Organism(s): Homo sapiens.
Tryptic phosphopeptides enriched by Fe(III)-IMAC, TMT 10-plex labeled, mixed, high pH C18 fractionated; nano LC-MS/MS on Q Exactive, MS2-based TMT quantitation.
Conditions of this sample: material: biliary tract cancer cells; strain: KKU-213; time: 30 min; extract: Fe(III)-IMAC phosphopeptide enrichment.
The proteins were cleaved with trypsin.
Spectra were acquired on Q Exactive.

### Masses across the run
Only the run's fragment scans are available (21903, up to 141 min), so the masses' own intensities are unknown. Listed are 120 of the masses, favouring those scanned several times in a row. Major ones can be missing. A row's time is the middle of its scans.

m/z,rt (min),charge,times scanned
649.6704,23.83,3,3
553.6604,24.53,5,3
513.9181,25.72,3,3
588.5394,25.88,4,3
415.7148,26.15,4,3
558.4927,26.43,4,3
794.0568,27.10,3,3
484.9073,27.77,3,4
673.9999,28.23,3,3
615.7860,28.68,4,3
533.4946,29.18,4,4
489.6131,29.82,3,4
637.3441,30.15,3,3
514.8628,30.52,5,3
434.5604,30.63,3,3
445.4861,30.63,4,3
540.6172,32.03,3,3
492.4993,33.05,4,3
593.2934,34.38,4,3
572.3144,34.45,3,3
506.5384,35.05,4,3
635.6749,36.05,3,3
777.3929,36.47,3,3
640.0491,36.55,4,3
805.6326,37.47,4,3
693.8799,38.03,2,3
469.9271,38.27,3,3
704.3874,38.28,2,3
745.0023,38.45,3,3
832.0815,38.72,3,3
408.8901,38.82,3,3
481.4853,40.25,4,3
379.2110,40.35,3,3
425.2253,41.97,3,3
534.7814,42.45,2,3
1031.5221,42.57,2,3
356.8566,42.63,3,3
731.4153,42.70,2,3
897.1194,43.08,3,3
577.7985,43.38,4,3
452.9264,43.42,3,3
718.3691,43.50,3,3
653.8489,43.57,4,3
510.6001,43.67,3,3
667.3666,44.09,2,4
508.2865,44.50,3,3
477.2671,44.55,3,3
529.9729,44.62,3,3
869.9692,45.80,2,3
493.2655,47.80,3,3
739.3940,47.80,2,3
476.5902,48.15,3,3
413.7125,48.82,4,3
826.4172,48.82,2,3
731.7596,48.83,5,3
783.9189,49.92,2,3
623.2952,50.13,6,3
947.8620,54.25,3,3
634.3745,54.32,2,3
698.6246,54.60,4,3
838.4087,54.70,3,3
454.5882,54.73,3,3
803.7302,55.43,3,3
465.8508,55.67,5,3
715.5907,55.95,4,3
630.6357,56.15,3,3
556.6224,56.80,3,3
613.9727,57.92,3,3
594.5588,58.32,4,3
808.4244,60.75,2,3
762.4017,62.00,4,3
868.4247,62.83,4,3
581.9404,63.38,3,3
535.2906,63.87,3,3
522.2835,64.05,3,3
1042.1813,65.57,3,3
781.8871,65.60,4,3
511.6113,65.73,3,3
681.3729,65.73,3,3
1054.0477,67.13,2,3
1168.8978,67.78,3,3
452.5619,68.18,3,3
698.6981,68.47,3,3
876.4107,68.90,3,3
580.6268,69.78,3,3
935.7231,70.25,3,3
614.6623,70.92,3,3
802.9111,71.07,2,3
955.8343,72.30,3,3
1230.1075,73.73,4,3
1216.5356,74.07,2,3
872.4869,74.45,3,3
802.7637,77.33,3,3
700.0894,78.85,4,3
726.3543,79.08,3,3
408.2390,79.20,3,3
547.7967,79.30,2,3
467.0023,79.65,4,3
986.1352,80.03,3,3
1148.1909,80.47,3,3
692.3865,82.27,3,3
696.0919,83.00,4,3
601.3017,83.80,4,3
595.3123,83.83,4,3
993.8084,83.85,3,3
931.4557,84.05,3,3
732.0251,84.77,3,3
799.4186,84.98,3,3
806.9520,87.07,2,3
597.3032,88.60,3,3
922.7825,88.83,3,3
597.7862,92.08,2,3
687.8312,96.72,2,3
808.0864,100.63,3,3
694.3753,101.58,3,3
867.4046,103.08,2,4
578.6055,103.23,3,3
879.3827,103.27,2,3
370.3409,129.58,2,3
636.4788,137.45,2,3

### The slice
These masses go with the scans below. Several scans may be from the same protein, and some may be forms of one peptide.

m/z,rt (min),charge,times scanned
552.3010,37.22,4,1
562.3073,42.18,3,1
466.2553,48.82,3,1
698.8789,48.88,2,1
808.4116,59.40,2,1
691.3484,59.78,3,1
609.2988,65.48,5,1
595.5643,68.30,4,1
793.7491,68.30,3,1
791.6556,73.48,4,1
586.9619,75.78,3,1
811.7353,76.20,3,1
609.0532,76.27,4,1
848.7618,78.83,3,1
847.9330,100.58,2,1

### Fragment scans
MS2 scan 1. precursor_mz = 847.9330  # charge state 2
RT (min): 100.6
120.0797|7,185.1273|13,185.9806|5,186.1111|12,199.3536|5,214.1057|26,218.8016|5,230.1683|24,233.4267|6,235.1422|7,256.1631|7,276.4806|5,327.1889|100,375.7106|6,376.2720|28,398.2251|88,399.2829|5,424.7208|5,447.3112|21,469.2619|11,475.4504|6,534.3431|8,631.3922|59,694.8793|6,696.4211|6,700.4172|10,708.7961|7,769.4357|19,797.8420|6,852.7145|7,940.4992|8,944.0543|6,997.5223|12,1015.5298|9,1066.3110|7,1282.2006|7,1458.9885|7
Ranking: not identified

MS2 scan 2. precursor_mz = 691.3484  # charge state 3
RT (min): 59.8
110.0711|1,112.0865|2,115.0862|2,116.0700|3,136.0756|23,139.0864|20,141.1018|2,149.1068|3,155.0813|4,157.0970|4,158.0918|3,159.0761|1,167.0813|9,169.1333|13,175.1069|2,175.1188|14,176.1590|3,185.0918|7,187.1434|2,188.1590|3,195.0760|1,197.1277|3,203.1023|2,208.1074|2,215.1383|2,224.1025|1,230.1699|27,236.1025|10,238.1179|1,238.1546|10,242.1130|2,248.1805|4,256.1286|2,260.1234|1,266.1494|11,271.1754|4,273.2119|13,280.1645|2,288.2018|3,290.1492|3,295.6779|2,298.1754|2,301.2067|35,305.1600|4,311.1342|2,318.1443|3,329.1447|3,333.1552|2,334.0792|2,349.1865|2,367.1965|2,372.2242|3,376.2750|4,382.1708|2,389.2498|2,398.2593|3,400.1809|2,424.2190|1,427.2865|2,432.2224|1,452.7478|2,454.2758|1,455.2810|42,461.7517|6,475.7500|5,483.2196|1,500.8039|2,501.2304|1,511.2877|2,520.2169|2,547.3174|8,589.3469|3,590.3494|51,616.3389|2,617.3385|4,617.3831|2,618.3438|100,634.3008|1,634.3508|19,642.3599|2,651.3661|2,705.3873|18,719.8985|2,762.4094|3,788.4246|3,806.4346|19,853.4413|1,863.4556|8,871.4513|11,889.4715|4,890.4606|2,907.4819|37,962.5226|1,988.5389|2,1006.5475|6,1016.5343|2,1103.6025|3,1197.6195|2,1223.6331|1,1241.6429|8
Ranking:
1. [+229.1629]-APGYPSS[+79.9663]PVTTASGTTLR 80%
2. [+229.1629]-APGYPS[+79.9663]SPVTTASGTTLR 20%
Source protein: Chromodomain-helicase-DNA-binding protein 8 (CHD8, Q9HCK8)
Fragment ions (best match): 175.1188: y1, 288.2018: y2, 389.2498: y3, 547.3174: y5, 634.3508: y6, 705.3873: y7, 806.4346: y8, 907.4819: y9, 1006.5475: y10, 1103.6025: y11, 301.2067: b1, 398.2593: b2, 455.2810: b3, 618.3438: b4, 158.0918: y1-NH3, 271.1754: y2-NH3, 372.2242: y3-NH3, 616.3389: y6-H2O, 788.4246: y8-H2O, 889.4715: y9-H2O, 890.4606: y9-NH3, 988.5389: y10-H2O, 871.4513: b7-H3PO4, 273.2119: a1, 427.2865: a3, 590.3494: a4, 155.0813: int PG, 157.0970: int PS-CO, 159.0761: int AS, 167.0813: int PS-H2O, 169.1333: int PV-CO, 175.1069: int TT-CO, 185.0918: int PS, 187.1434: int TL-CO, 197.1277: int PV, 203.1023: int TT, 215.1383: int TL, 242.1130: int TAS-H2O, 260.1234: int TAS, 280.1645: int PVT-H2O, 298.1754: int PVT, 318.1443: int PGY, 112.0865: immonium R-NH3, 136.0756: immonium Y, 230.1699: whole tag

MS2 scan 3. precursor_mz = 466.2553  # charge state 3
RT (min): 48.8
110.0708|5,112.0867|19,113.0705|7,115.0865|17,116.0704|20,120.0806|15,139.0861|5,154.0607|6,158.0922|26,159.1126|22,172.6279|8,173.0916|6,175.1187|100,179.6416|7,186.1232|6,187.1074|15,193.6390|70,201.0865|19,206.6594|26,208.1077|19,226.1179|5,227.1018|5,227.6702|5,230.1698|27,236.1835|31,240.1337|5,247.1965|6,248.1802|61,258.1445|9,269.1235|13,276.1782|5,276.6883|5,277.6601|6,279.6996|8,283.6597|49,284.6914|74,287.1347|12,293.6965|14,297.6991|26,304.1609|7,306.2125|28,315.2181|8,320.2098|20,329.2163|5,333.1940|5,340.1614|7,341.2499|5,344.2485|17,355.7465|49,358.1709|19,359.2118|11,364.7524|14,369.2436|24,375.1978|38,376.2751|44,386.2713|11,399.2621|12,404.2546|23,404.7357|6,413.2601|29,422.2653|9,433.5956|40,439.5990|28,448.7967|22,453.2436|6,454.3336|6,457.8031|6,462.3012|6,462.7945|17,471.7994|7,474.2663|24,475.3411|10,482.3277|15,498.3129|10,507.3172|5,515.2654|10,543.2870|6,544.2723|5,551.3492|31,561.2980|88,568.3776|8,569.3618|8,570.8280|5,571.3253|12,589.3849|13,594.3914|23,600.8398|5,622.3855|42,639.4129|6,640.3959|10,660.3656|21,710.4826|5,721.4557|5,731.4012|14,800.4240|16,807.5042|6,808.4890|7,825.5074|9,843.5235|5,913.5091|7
Ranking:
1. [+229.1629]-RIS[+79.9663]AVSVAER 99%
Source protein: ATP-dependent RNA helicase A (DHX9, Q08211)
Fragment ions: 175.1187: y1, 304.1609: y2, 375.1978: y3, 474.2663: y4, 561.2980: y5, 660.3656: y6, 731.4012: y7, 386.2713: b1, 193.6390: b1^2+, 158.0922: y1-NH3, 287.1347: y2-NH3, 358.1709: y3-NH3, 543.2870: y5-H2O, 544.2723: y5-NH3, 800.4240: y8-H3PO4, 913.5091: y9-H3PO4, 482.3277: b2-NH3, 568.3776: b3-H3PO4, 284.6914: b3-H3PO4^2+, 639.4129: b4-H3PO4, 320.2098: b4-H3PO4^2+, 825.5074: b6-H3PO4, 413.2601: b6-H3PO4^2+, 453.2436: b6-H2O^2+, 462.7945: b7-H3PO4^2+, 498.3129: b8-H3PO4^2+, 433.5956: precursor-H3PO4^3+, 240.1337: int AVS-H2O, 258.1445: int AVS, 112.0867: immonium R-NH3, 230.1698: whole tag

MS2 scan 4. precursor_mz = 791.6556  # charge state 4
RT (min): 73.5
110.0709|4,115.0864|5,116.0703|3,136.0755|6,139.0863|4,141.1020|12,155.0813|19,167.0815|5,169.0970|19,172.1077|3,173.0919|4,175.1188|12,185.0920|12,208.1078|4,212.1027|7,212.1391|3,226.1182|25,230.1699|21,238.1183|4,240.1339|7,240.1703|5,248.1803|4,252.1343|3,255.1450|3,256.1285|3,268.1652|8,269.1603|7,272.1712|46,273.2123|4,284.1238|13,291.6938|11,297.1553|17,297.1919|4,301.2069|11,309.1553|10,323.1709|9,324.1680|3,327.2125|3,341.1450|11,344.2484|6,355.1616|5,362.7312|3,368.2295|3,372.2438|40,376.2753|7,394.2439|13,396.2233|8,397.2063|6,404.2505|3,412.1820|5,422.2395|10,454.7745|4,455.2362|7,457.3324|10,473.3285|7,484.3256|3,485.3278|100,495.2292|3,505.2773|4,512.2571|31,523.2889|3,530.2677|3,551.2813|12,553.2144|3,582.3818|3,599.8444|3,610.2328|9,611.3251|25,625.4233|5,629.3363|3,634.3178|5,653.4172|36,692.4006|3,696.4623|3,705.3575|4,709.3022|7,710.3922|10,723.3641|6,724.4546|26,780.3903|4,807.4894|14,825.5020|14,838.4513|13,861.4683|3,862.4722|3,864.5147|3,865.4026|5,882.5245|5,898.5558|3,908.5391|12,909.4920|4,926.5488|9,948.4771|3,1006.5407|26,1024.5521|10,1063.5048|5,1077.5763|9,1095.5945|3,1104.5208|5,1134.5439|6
Ranking:
1. [+229.1629]-AALPAATTPGPGLETAGPADAPAGAVVGGGS[+79.9663]PR 99%
Source protein: D site-binding protein (DBP, Q10586)
Fragment ions: 175.1188: y1, 272.1712: y2, 553.2144: y5, 610.2328: y6, 709.3022: y7, 1104.5208: y12, 301.2069: b1, 372.2438: b2, 485.3278: b3, 582.3818: b4, 653.4172: b5, 724.4546: b6, 825.5020: b7, 926.5488: b8, 255.1450: y2-NH3, 455.2362: y5-H3PO4, 512.2571: y6-H3PO4, 611.3251: y7-H3PO4, 710.3922: y8-H3PO4, 838.4513: y10-H3PO4, 909.4920: y11-H3PO4, 495.2292: y11-H2O^2+, 1006.5407: y12-H3PO4, 1077.5763: y13-H3PO4, 807.4894: b7-H2O, 908.5391: b8-H2O, 273.2123: a1, 344.2484: a2, 457.3324: a3, 625.4233: a5, 696.4623: a6, 898.5558: a8, 141.1020: int PA-CO, 155.0813: int PG, 169.0970: int PA, 173.0919: int AT, 212.1027: int GPG, 226.1182: int AGP, 238.1183: int TPG-H2O, 240.1339: int PAA, 252.1343: int PGP, 256.1285: int TPG, 268.1652: int PGL, 284.1238: int PAD, 297.1553: int AGPA, 309.1553: int PGPG, 341.1450: int GPAD, 355.1616: int PADA, 396.2233: int PAGAV, 397.2063: int PGLE, 422.2395: int PGPGL, 551.2813: int PGPGLE, 230.1699: whole tag

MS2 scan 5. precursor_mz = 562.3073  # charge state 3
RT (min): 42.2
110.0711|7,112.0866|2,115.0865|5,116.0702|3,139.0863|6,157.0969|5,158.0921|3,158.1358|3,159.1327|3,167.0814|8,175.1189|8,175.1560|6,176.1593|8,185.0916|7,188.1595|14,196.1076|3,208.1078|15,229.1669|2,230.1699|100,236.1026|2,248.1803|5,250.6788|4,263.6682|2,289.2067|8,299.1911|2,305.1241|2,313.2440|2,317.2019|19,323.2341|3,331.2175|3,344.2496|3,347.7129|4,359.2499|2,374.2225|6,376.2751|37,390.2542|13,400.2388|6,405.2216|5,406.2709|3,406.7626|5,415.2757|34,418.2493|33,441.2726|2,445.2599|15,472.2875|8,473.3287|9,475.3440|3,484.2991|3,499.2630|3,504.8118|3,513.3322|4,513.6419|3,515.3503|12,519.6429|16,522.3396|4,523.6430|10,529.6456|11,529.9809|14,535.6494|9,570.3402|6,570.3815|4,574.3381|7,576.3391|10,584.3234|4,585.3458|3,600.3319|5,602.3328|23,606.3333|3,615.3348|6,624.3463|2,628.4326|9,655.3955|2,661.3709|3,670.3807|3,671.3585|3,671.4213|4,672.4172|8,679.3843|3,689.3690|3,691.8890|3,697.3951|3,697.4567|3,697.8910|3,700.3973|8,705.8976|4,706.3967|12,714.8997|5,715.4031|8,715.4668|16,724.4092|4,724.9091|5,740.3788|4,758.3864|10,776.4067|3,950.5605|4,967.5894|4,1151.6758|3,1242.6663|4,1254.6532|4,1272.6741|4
Ranking:
1. [+229.1629]-STPSSS[+79.9663]PSLRK[+229.1629] 90%
2. [+229.1629]-STPSSSPS[+79.9663]LRK[+229.1629] 5%
Source protein: Protein Aster-A (GRAMD1A, Q96CP6)
Fragment ions (best match): 376.2751: y1, 323.2341: y3^2+, 415.2757: y5^2+, 317.2019: b1, 418.2493: b2, 602.3328: b4, 689.3690: b5, 359.2499: y1-NH3, 515.3503: y2-NH3, 628.4326: y3-NH3, 715.4668: y4-NH3, 406.2709: y5-H2O^2+, 406.7626: y5-NH3^2+, 585.3458: y9-H3PO4^2+, 400.2388: b2-H2O, 584.3234: b4-H2O, 671.3585: b5-H2O, 758.3864: b6-H3PO4, 606.3333: b10-H3PO4^2+, 289.2067: a1, 390.2542: a2, 574.3381: a4, 661.3709: a5, 529.6456: precursor-H3PO4^3+, 112.0866: immonium R-NH3, 230.1699: whole tag, 529.9809: precursor-H3PO4^3+ isotope

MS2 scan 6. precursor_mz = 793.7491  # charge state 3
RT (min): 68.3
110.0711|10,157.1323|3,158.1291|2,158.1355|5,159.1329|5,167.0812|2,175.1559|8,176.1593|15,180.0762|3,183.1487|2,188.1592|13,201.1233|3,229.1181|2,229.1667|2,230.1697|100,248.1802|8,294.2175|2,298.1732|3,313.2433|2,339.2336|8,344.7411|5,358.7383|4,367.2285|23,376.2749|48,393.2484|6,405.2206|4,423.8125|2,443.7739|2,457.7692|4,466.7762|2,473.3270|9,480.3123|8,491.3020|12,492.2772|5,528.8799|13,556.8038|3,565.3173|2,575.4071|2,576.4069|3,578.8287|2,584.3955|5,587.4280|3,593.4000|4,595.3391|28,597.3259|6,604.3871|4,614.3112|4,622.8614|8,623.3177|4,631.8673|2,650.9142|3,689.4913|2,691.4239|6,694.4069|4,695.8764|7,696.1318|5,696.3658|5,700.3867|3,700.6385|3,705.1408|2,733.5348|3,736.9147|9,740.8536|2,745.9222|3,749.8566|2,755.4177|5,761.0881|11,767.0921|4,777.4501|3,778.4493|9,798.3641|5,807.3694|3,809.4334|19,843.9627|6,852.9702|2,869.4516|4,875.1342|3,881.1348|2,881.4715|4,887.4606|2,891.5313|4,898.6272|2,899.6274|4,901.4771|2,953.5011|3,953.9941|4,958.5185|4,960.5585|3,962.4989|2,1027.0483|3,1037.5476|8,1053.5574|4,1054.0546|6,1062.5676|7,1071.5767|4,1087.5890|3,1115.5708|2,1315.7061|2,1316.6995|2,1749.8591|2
Ranking:
1. [+229.1629]-HLDVDLDRQS[+79.9663]LSSIDK[+229.1629] 99%
Source protein: Brefeldin A-inhibited guanine nucleotide-exchange protein 2 (ARFGEF2, Q9Y6D5)
Fragment ions: 376.2749: y1, 491.3020: y2, 604.3871: y3, 691.4239: y4, 778.4493: y5, 891.5313: y6, 367.2285: b1, 480.3123: b2, 595.3391: b3, 298.1732: b3^2+, 694.4069: b4, 809.4334: b5, 405.2206: b5^2+, 1037.5476: b7, 597.3259: b8^2+, 960.5585: y7-H3PO4, 622.8614: y9-H3PO4^2+, 736.9147: y11-H3PO4^2+, 843.9627: y13-H3PO4^2+, 901.4771: y14-H3PO4^2+, 953.5011: b15-H3PO4^2+, 339.2336: a1, 761.0881: precursor-H3PO4^3+, 110.0711: immonium H, 230.1697: whole tag

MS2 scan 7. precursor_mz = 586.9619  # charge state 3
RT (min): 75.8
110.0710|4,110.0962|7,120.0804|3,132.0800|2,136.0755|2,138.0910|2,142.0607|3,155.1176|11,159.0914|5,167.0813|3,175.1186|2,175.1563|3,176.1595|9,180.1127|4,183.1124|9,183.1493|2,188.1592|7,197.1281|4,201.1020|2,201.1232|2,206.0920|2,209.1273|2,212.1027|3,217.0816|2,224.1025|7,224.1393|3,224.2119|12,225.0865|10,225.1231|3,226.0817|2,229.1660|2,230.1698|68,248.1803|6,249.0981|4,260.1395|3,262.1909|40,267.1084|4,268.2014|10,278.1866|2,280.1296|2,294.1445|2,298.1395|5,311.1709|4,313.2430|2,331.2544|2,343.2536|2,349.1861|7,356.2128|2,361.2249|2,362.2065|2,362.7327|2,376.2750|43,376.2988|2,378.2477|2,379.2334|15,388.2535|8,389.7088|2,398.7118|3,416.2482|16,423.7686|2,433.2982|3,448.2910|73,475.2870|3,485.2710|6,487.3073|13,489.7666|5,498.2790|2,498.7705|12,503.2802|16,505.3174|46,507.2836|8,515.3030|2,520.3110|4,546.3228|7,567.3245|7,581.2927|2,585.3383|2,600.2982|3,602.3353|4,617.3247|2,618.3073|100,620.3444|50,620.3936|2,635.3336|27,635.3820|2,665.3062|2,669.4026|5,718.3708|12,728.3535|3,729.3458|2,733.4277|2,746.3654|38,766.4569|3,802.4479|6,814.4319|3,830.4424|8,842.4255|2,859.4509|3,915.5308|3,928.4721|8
Ranking:
1. [+229.1629]-WSDQLS[+79.9663]LDEK[+229.1629] 99%
Source protein: WD repeat and FYVE domain-containing protein 3 (WDFY3, Q8IZQ1)
Fragment ions: 376.2750: y1, 505.3174: y2, 620.3444: y3, 733.4277: y4, 416.2482: b1, 503.2802: b2, 618.3073: b3, 746.3654: b4, 859.4509: b5, 487.3073: y2-H2O, 602.3353: y3-H2O, 802.4479: y5-H3PO4, 915.5308: y6-H3PO4, 485.2710: b2-H2O, 600.2982: b3-H2O, 728.3535: b4-H2O, 729.3458: b4-NH3, 842.4255: b5-NH3, 928.4721: b6-H3PO4, 388.2535: a1, 475.2870: a2, 718.3708: a4, 159.0914: immonium W, 230.1698: whole tag

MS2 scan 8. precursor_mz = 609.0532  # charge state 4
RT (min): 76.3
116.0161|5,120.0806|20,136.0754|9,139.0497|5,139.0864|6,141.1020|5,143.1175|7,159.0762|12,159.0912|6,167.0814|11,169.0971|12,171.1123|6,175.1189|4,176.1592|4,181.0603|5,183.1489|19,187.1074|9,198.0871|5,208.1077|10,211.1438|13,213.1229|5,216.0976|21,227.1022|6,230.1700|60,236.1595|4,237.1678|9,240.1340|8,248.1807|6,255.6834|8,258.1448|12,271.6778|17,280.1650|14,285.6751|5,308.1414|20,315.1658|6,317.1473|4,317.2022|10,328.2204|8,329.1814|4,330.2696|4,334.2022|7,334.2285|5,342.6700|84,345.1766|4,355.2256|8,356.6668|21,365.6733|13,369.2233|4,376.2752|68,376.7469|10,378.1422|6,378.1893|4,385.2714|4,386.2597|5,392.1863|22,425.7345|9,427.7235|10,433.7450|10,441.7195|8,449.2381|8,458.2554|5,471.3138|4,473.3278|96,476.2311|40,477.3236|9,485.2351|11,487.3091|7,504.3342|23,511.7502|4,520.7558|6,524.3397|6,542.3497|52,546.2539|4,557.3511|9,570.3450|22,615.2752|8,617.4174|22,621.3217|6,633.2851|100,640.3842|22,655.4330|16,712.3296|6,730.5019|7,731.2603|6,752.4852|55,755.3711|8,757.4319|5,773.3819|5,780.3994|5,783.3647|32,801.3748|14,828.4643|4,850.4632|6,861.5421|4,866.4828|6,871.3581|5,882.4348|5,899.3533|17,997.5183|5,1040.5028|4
Ranking:
1. [+229.1629]-SC[+57.0215]S[+79.9663]SPAVSAVSQLPLS[+79.9663]PK[+229.1629] 50%
2. [+229.1629]-SC[+57.0215]SS[+79.9663]PAVSAVSQLPLS[+79.9663]PK[+229.1629] 45%
Source protein: Little elongation complex subunit 1 (ICE1, Q9Y2F5)
Fragment ions (best match): 376.2752: y1, 473.3278: y2, 237.1678: y2^2+, 850.4632: y5, 425.7345: y5^2+, 317.2022: b1, 731.2603: b4, 899.3533: b6, 542.3497: y3-H3PO4, 271.6778: y3-H3PO4^2+, 655.4330: y4-H3PO4, 328.2204: y4-H3PO4^2+, 752.4852: y5-H3PO4, 376.7469: y5-H3PO4^2+, 546.2539: b3-H3PO4, 633.2851: b4-H3PO4, 801.3748: b6-H3PO4, 449.2381: a2, 871.3581: a6, 240.1340: int AVS-H2O, 258.1448: int AVS, 315.1658: int VSQ, 329.1814: int SQL, 345.1766: int SAVS, 378.1422: int PLS[+79.9663], 230.1700: whole tag

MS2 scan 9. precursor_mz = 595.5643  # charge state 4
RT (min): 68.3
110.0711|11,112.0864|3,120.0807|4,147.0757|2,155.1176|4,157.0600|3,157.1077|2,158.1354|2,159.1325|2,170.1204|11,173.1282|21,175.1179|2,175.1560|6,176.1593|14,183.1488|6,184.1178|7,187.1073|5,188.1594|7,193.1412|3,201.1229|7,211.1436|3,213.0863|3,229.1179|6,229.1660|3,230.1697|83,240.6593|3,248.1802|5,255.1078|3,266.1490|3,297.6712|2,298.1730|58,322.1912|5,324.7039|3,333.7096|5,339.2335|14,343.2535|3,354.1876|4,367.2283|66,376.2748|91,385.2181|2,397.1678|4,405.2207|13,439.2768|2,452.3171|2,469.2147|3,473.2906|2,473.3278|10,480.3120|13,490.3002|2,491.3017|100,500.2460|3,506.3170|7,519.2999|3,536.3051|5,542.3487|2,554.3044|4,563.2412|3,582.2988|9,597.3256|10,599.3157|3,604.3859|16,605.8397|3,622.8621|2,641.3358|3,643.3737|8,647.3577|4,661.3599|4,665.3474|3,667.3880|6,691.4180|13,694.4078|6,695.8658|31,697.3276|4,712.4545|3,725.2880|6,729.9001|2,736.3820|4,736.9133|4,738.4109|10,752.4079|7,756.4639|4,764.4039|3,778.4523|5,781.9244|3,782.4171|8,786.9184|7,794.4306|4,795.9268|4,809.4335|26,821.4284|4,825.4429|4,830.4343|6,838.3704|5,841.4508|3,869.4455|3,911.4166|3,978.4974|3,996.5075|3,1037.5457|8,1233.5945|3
The same neutral mass as scan 6, in a different charge state and at about the same time. The peaks in common include scan 6's b5^2+, b7, b8^2+, y1, y2, y3, y4 and y5.
Ranking:
1. [+229.1629]-HLDVDLDRQS[+79.9663]LSSIDK[+229.1629] 99%
Source protein: Brefeldin A-inhibited guanine nucleotide-exchange protein 2 (ARFGEF2, Q9Y6D5)
Fragment ions: 376.2748: y1, 491.3017: y2, 604.3859: y3, 691.4180: y4, 778.4523: y5, 367.2283: b1, 184.1178: b1^2+, 480.3120: b2, 240.6593: b2^2+, 298.1730: b3^2+, 694.4078: b4, 809.4335: b5, 405.2207: b5^2+, 1037.5457: b7, 597.3256: b8^2+, 661.3599: b9^2+, 473.2906: y2-H2O, 622.8621: y9-H3PO4^2+, 736.9133: y11-H3PO4^2+, 794.4306: y12-H3PO4^2+, 695.8658: b10-H3PO4^2+, 752.4079: b11-H3PO4^2+, 795.9268: b12-H3PO4^2+, 339.2335: a1, 452.3171: a2, 173.1282: int LS-CO, 201.1229: int LS, 229.1179: int LD, 385.2181: int LDR, 500.2460: int DLDR, 110.0711: immonium H, 112.0864: immonium R-NH3, 230.1697: whole tag

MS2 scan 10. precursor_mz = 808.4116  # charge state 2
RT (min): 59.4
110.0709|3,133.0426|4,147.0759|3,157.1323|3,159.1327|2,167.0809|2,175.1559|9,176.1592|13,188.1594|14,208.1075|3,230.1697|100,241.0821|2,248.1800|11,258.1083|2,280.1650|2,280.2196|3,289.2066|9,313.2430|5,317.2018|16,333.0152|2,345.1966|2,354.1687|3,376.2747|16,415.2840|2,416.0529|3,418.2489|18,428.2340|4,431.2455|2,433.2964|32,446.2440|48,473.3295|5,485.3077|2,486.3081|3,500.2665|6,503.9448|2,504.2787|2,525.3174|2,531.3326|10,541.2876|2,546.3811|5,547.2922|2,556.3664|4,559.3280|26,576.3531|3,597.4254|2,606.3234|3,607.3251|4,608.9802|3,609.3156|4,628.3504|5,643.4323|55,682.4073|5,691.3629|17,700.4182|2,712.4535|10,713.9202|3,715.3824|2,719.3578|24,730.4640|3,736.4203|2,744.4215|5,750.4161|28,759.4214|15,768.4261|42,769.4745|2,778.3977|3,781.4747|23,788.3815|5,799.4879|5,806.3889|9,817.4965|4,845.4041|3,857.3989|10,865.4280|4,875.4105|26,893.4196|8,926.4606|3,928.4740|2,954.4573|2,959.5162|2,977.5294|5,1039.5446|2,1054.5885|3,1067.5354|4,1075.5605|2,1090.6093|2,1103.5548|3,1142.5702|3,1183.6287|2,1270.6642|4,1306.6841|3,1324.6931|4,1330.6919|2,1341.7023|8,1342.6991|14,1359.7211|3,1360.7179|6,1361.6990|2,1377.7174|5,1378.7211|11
Ranking:
1. [+229.1629]-SELC[+57.0215]SS[+79.9663]PLGK[+229.1629] 95%
Source protein: Little elongation complex subunit 1 (ICE1, Q9Y2F5)
Fragment ions: 376.2747: y1, 433.2964: y2, 546.3811: y3, 643.4323: y4, 317.2018: b1, 446.2440: b2, 559.3280: b3, 719.3578: b4, 806.3889: b5, 415.2840: y2-H2O, 712.4535: y5-H3PO4, 799.4879: y6-H3PO4, 959.5162: y7-H3PO4, 428.2340: b2-H2O, 788.3815: b5-H2O, 875.4105: b6-H3PO4, 1142.5702: b9-H3PO4, 289.2066: a1, 418.2489: a2, 531.3326: a3, 691.3629: a4, 778.3977: a5, 759.4214: precursor-H3PO4^2+, 133.0426: immonium C(cam), 230.1697: whole tag

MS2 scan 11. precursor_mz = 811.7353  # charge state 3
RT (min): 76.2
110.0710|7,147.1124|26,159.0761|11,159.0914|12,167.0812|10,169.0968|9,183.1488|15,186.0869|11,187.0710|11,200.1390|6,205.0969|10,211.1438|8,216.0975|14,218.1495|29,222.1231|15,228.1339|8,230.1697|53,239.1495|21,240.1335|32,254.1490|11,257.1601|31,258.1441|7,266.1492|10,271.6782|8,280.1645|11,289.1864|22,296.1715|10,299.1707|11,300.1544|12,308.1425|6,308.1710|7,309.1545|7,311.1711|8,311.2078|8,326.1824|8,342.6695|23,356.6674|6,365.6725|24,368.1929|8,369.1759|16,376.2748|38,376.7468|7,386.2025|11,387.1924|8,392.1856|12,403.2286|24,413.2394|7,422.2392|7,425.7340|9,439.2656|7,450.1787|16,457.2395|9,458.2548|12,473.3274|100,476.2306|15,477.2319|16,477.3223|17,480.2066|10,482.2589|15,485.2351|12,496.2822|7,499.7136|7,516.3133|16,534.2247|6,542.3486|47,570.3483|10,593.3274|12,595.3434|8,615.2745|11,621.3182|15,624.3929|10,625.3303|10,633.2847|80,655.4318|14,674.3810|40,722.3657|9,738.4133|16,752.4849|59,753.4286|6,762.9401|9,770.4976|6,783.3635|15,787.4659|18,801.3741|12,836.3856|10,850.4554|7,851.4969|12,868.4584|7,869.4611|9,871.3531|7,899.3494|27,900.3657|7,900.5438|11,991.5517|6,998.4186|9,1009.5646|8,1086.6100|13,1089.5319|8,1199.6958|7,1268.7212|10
Ranking:
1. [+229.1629]-SC[+57.0215]SS[+79.9663]PAVSAVSQLPLS[+79.9663]PK[+229.1629] 85%
2. [+229.1629]-SC[+57.0215]S[+79.9663]SPAVSAVSQLPLS[+79.9663]PK[+229.1629] 10%
Source protein: Little elongation complex subunit 1 (ICE1, Q9Y2F5)
Fragment ions (best match): 376.2748: y1, 473.3274: y2, 850.4554: y5, 425.7340: y5^2+, 477.2319: b2, 899.3494: b6, 998.4186: b7, 542.3486: y3-H3PO4, 271.6782: y3-H3PO4^2+, 655.4318: y4-H3PO4, 752.4849: y5-H3PO4, 376.7468: y5-H3PO4^2+, 633.2847: b4-H3PO4, 801.3741: b6-H3PO4, 871.3531: a6, 240.1335: int AVS-H2O, 258.1441: int AVS, 386.2025: int AVSQ, 230.1697: whole tag

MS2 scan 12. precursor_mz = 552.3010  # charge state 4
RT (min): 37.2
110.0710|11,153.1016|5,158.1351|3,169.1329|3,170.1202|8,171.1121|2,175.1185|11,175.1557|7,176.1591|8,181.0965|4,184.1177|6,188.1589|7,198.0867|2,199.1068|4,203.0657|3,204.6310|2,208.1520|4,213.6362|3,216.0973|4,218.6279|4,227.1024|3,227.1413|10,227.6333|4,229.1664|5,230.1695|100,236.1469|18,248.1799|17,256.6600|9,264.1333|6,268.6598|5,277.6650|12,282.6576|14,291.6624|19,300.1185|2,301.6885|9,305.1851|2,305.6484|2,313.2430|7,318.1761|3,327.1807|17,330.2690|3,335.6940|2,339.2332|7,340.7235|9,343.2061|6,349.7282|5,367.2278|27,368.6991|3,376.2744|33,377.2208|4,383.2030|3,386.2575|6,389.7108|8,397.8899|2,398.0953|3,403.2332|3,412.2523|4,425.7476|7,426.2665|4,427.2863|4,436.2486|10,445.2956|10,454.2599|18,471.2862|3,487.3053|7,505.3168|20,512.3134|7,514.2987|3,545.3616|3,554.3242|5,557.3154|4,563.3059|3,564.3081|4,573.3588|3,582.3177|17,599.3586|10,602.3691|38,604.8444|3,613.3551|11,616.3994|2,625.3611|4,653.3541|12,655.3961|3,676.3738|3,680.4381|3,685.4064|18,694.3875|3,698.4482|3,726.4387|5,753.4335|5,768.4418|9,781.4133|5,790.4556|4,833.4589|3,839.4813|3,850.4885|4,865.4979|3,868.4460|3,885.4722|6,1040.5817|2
Ranking:
1. [+229.1629]-HSQAQSK[+229.1629]PTT[+79.9663]PEK[+229.1629] 98%
Source protein: Brefeldin A-inhibited guanine nucleotide-exchange protein 2 (ARFGEF2, Q9Y6D5)
Fragment ions: 376.2744: y1, 505.3168: y2, 602.3691: y3, 301.6885: y3^2+, 367.2278: b1, 184.1177: b1^2+, 454.2599: b2, 227.6333: b2^2+, 582.3177: b3, 291.6624: b3^2+, 653.3541: b4, 327.1807: b4^2+, 781.4133: b5, 868.4460: b6, 613.3551: b7^2+, 487.3053: y2-H2O, 685.4064: y4-H3PO4, 343.2061: y4-H3PO4^2+, 436.2486: b2-H2O, 218.6279: b2-H2O^2+, 564.3081: b3-H2O, 282.6576: b3-H2O^2+, 318.1761: b4-H2O^2+, 604.8444: b7-NH3^2+, 339.2332: a1, 426.2665: a2, 554.3242: a3, 625.3611: a4, 171.1121: int PT-CO, 181.0965: int PT-H2O, 198.0867: int SQ-H2O, 199.1068: int PT, 216.0973: int SQ, 227.1024: int PE, 427.2863: int SK[+229.1629]-H2O, 445.2956: int SK[+229.1629], 110.0710: immonium H, 230.1695: whole tag

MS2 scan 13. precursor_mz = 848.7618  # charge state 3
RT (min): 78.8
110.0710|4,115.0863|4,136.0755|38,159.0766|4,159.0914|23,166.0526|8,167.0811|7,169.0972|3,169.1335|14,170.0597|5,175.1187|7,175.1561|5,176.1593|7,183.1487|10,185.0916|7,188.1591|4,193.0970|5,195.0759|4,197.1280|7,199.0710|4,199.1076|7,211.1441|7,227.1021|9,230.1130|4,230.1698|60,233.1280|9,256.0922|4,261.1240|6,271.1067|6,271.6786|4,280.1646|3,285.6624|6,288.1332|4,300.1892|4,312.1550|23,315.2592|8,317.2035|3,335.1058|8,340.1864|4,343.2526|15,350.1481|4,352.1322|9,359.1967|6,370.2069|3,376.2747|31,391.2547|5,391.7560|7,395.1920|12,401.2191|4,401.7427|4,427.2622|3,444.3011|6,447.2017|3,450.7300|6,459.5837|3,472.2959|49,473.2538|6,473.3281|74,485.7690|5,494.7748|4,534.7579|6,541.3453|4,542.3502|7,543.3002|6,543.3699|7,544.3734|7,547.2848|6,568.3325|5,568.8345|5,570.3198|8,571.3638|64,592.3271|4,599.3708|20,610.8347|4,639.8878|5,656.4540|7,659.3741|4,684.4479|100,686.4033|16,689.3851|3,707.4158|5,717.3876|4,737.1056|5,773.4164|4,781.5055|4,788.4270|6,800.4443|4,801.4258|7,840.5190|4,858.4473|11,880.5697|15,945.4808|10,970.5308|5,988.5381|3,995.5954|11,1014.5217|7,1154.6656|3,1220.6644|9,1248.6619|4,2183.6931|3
Ranking:
1. [+229.1629]-IEVLPVDTGAGGYSGNSGS[+79.9663]PK[+229.1629] via the M+1 peak 95%
Source protein: USP6 N-terminal-like protein (USP6NL, Q92738)
Fragment ions: 376.2747: y1, 473.3281: y2, 343.2526: b1, 472.2959: b2, 571.3638: b3, 684.4479: b4, 781.5055: b5, 880.5697: b6, 995.5954: b7, 542.3502: y3-H3PO4, 271.6786: y3-H3PO4^2+, 312.1550: y3-NH3^2+, 599.3708: y4-H3PO4, 300.1892: y4-H3PO4^2+, 686.4033: y5-H3PO4, 800.4443: y6-H3PO4, 315.2592: a1, 444.3011: a2, 543.3699: a3, 656.4540: a4, 159.0766: int TG, 169.1335: int PV-CO, 183.1487: int LP-CO, 197.1280: int PV, 211.1441: int LP, 230.1130: int TGA, 136.0755: immonium Y, 230.1698: whole tag, 544.3734: a3 isotope

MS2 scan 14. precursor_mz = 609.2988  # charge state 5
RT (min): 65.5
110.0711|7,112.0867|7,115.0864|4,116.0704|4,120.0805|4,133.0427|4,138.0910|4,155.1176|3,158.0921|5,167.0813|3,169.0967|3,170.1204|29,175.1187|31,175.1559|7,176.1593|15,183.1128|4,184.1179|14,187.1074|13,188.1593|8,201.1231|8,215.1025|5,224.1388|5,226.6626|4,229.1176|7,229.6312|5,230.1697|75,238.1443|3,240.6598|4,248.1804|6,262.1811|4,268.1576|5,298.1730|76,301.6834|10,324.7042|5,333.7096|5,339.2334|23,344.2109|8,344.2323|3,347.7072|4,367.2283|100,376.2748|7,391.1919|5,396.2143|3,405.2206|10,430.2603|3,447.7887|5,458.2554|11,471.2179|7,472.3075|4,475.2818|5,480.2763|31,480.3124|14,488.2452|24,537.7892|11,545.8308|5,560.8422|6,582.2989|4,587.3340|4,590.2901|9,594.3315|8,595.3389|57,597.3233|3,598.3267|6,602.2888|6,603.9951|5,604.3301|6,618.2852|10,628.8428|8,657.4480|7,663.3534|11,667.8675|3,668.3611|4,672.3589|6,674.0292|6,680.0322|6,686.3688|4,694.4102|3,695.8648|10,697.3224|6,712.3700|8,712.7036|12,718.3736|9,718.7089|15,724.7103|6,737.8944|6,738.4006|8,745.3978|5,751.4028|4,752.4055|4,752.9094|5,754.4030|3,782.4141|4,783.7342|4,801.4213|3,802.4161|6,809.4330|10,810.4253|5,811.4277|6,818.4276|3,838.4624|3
Relative to scan 9, this peptide measures about 663.23 Da heavier. The peaks in common include that scan's b1^2+, b2, b2^2+, b3^2+, b4, b5, b5^2+ and b8^2+.
Ranking:
1. [+229.1629]-HLDVDLDRQS[+79.9663]LSS[+79.9663]IDK[+229.1629]NPSER 85%
2. [+229.1629]-HLDVDLDRQS[+79.9663]LS[+79.9663]SIDK[+229.1629]NPSER 15%
Source protein: Brefeldin A-inhibited guanine nucleotide-exchange protein 2 (ARFGEF2, Q9Y6D5)
Fragment ions (best match): 175.1187: y1, 391.1919: y3, 488.2452: y4, 602.2888: y5, 480.2763: y6^2+, 537.7892: y7^2+, 594.3315: y8^2+, 367.2283: b1, 184.1179: b1^2+, 480.3124: b2, 240.6598: b2^2+, 595.3389: b3, 298.1730: b3^2+, 694.4102: b4, 347.7072: b4^2+, 809.4330: b5, 405.2206: b5^2+, 597.3233: b8^2+, 158.0921: y1-NH3, 471.2179: y4-NH3, 628.8428: y9-H3PO4^2+, 672.3589: y10-H3PO4^2+, 396.2143: b5-H2O^2+, 695.8648: b10-H3PO4^2+, 752.4055: b11-H3PO4^2+, 339.2334: a1, 183.1128: int LS-H2O, 187.1074: int DV-CO, 201.1231: int LS, 215.1025: int DV, 229.1176: int LD, 472.3075: int K[+229.1629]N, 587.3340: int DK[+229.1629]N, 110.0711: immonium H, 112.0867: immonium R-NH3, 230.1697: whole tag, 752.9094: b11-H3PO4^2+ isotope

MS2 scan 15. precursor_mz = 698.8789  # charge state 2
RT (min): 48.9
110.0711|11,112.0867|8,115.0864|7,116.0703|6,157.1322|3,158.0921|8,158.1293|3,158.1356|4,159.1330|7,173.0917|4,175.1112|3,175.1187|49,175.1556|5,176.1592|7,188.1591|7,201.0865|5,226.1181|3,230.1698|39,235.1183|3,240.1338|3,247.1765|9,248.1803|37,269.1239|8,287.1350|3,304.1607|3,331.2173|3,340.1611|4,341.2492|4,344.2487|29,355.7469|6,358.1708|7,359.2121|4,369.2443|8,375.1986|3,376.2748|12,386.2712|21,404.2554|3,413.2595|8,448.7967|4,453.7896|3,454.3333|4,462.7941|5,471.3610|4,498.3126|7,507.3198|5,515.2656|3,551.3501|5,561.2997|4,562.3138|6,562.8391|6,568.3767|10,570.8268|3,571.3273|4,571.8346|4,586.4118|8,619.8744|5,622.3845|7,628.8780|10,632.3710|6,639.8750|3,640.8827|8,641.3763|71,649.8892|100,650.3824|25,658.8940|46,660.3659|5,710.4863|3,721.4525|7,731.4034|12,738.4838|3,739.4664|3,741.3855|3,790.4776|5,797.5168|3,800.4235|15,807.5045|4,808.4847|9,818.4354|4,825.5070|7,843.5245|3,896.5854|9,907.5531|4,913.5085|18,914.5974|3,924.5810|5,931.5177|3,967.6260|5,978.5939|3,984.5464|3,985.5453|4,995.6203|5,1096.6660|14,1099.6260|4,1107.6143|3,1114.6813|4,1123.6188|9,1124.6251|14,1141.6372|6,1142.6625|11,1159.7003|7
The same neutral mass as scan 3, at another charge and at about the same time. Shared peaks include scan 3's b1, y1, y2, y3, y5, y6 and y7.
Ranking:
1. [+229.1629]-RIS[+79.9663]AVSVAER 99%
Source protein: ATP-dependent RNA helicase A (DHX9, Q08211)
Fragment ions: 175.1187: y1, 304.1607: y2, 375.1986: y3, 561.2997: y5, 660.3659: y6, 731.4034: y7, 386.2712: b1, 158.0921: y1-NH3, 287.1350: y2-NH3, 358.1708: y3-NH3, 800.4235: y8-H3PO4, 913.5085: y9-H3PO4, 568.3767: b3-H3PO4, 738.4838: b5-H3PO4, 825.5070: b6-H3PO4, 413.2595: b6-H3PO4^2+, 924.5810: b7-H3PO4, 462.7941: b7-H3PO4^2+, 995.6203: b8-H3PO4, 498.3126: b8-H3PO4^2+, 562.8391: b9-H3PO4^2+, 471.3610: a2, 649.8892: precursor-H3PO4^2+, 112.0867: immonium R-NH3, 230.1698: whole tag

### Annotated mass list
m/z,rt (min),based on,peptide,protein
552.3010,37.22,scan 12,[+229.1629]-HSQAQSK[+229.1629]PTT[+79.9663]PEK[+229.1629],ARFGEF2
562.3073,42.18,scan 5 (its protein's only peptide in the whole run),[+229.1629]-STPSSS[+79.9663]PSLRK[+229.1629] (site uncertain),GRAMD1A (rests on one peptide)
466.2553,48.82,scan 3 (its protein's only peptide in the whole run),[+229.1629]-RIS[+79.9663]AVSVAER,DHX9 (rests on one peptide)
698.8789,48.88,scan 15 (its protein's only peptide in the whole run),[+229.1629]-RIS[+79.9663]AVSVAER,DHX9 (rests on one peptide)
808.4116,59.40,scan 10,[+229.1629]-SELC[+57.0215]SS[+79.9663]PLGK[+229.1629],ICE1
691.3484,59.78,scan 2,[+229.1629]-APGYPSS[+79.9663]PVTTASGTTLR (site uncertain),CHD8
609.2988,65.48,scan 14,[+229.1629]-HLDVDLDRQS[+79.9663]LSS[+79.9663]IDK[+229.1629]NPSER (site uncertain),ARFGEF2
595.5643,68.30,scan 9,[+229.1629]-HLDVDLDRQS[+79.9663]LSSIDK[+229.1629],ARFGEF2
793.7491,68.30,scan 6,[+229.1629]-HLDVDLDRQS[+79.9663]LSSIDK[+229.1629],ARFGEF2
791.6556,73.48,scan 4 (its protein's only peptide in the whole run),[+229.1629]-AALPAATTPGPGLETAGPADAPAGAVVGGGS[+79.9663]PR,DBP (rests on one peptide)
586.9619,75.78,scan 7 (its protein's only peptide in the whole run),[+229.1629]-WSDQLS[+79.9663]LDEK[+229.1629],WDFY3 (rests on one peptide)
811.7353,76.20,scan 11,[+229.1629]-SC[+57.0215]SS[+79.9663]PAVSAVSQLPLS[+79.9663]PK[+229.1629] (site uncertain),ICE1
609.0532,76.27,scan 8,[+229.1629]-SC[+57.0215]S[+79.9663]SPAVSAVSQLPLS[+79.9663]PK[+229.1629] (site uncertain),ICE1
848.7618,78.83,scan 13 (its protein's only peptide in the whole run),[+229.1629]-IEVLPVDTGAGGYSGNSGS[+79.9663]PK[+229.1629] via the M+1 peak,USP6NL (rests on one peptide)
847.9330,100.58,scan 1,no label,-

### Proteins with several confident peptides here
- Scans 6, 9, 12 and 14: 3 peptides of Brefeldin A-inhibited guanine nucleotide-exchange protein 2 (ARFGEF2, Q9Y6D5). These scans cover residues 235-247 and 1502-1522 of its 1785 residues.
- Scans 8, 10 and 11: 2 peptides of Little elongation complex subunit 1 (ICE1, Q9Y2F5). These scans cover residues 528-537 and 1888-1905 of its 2266 residues.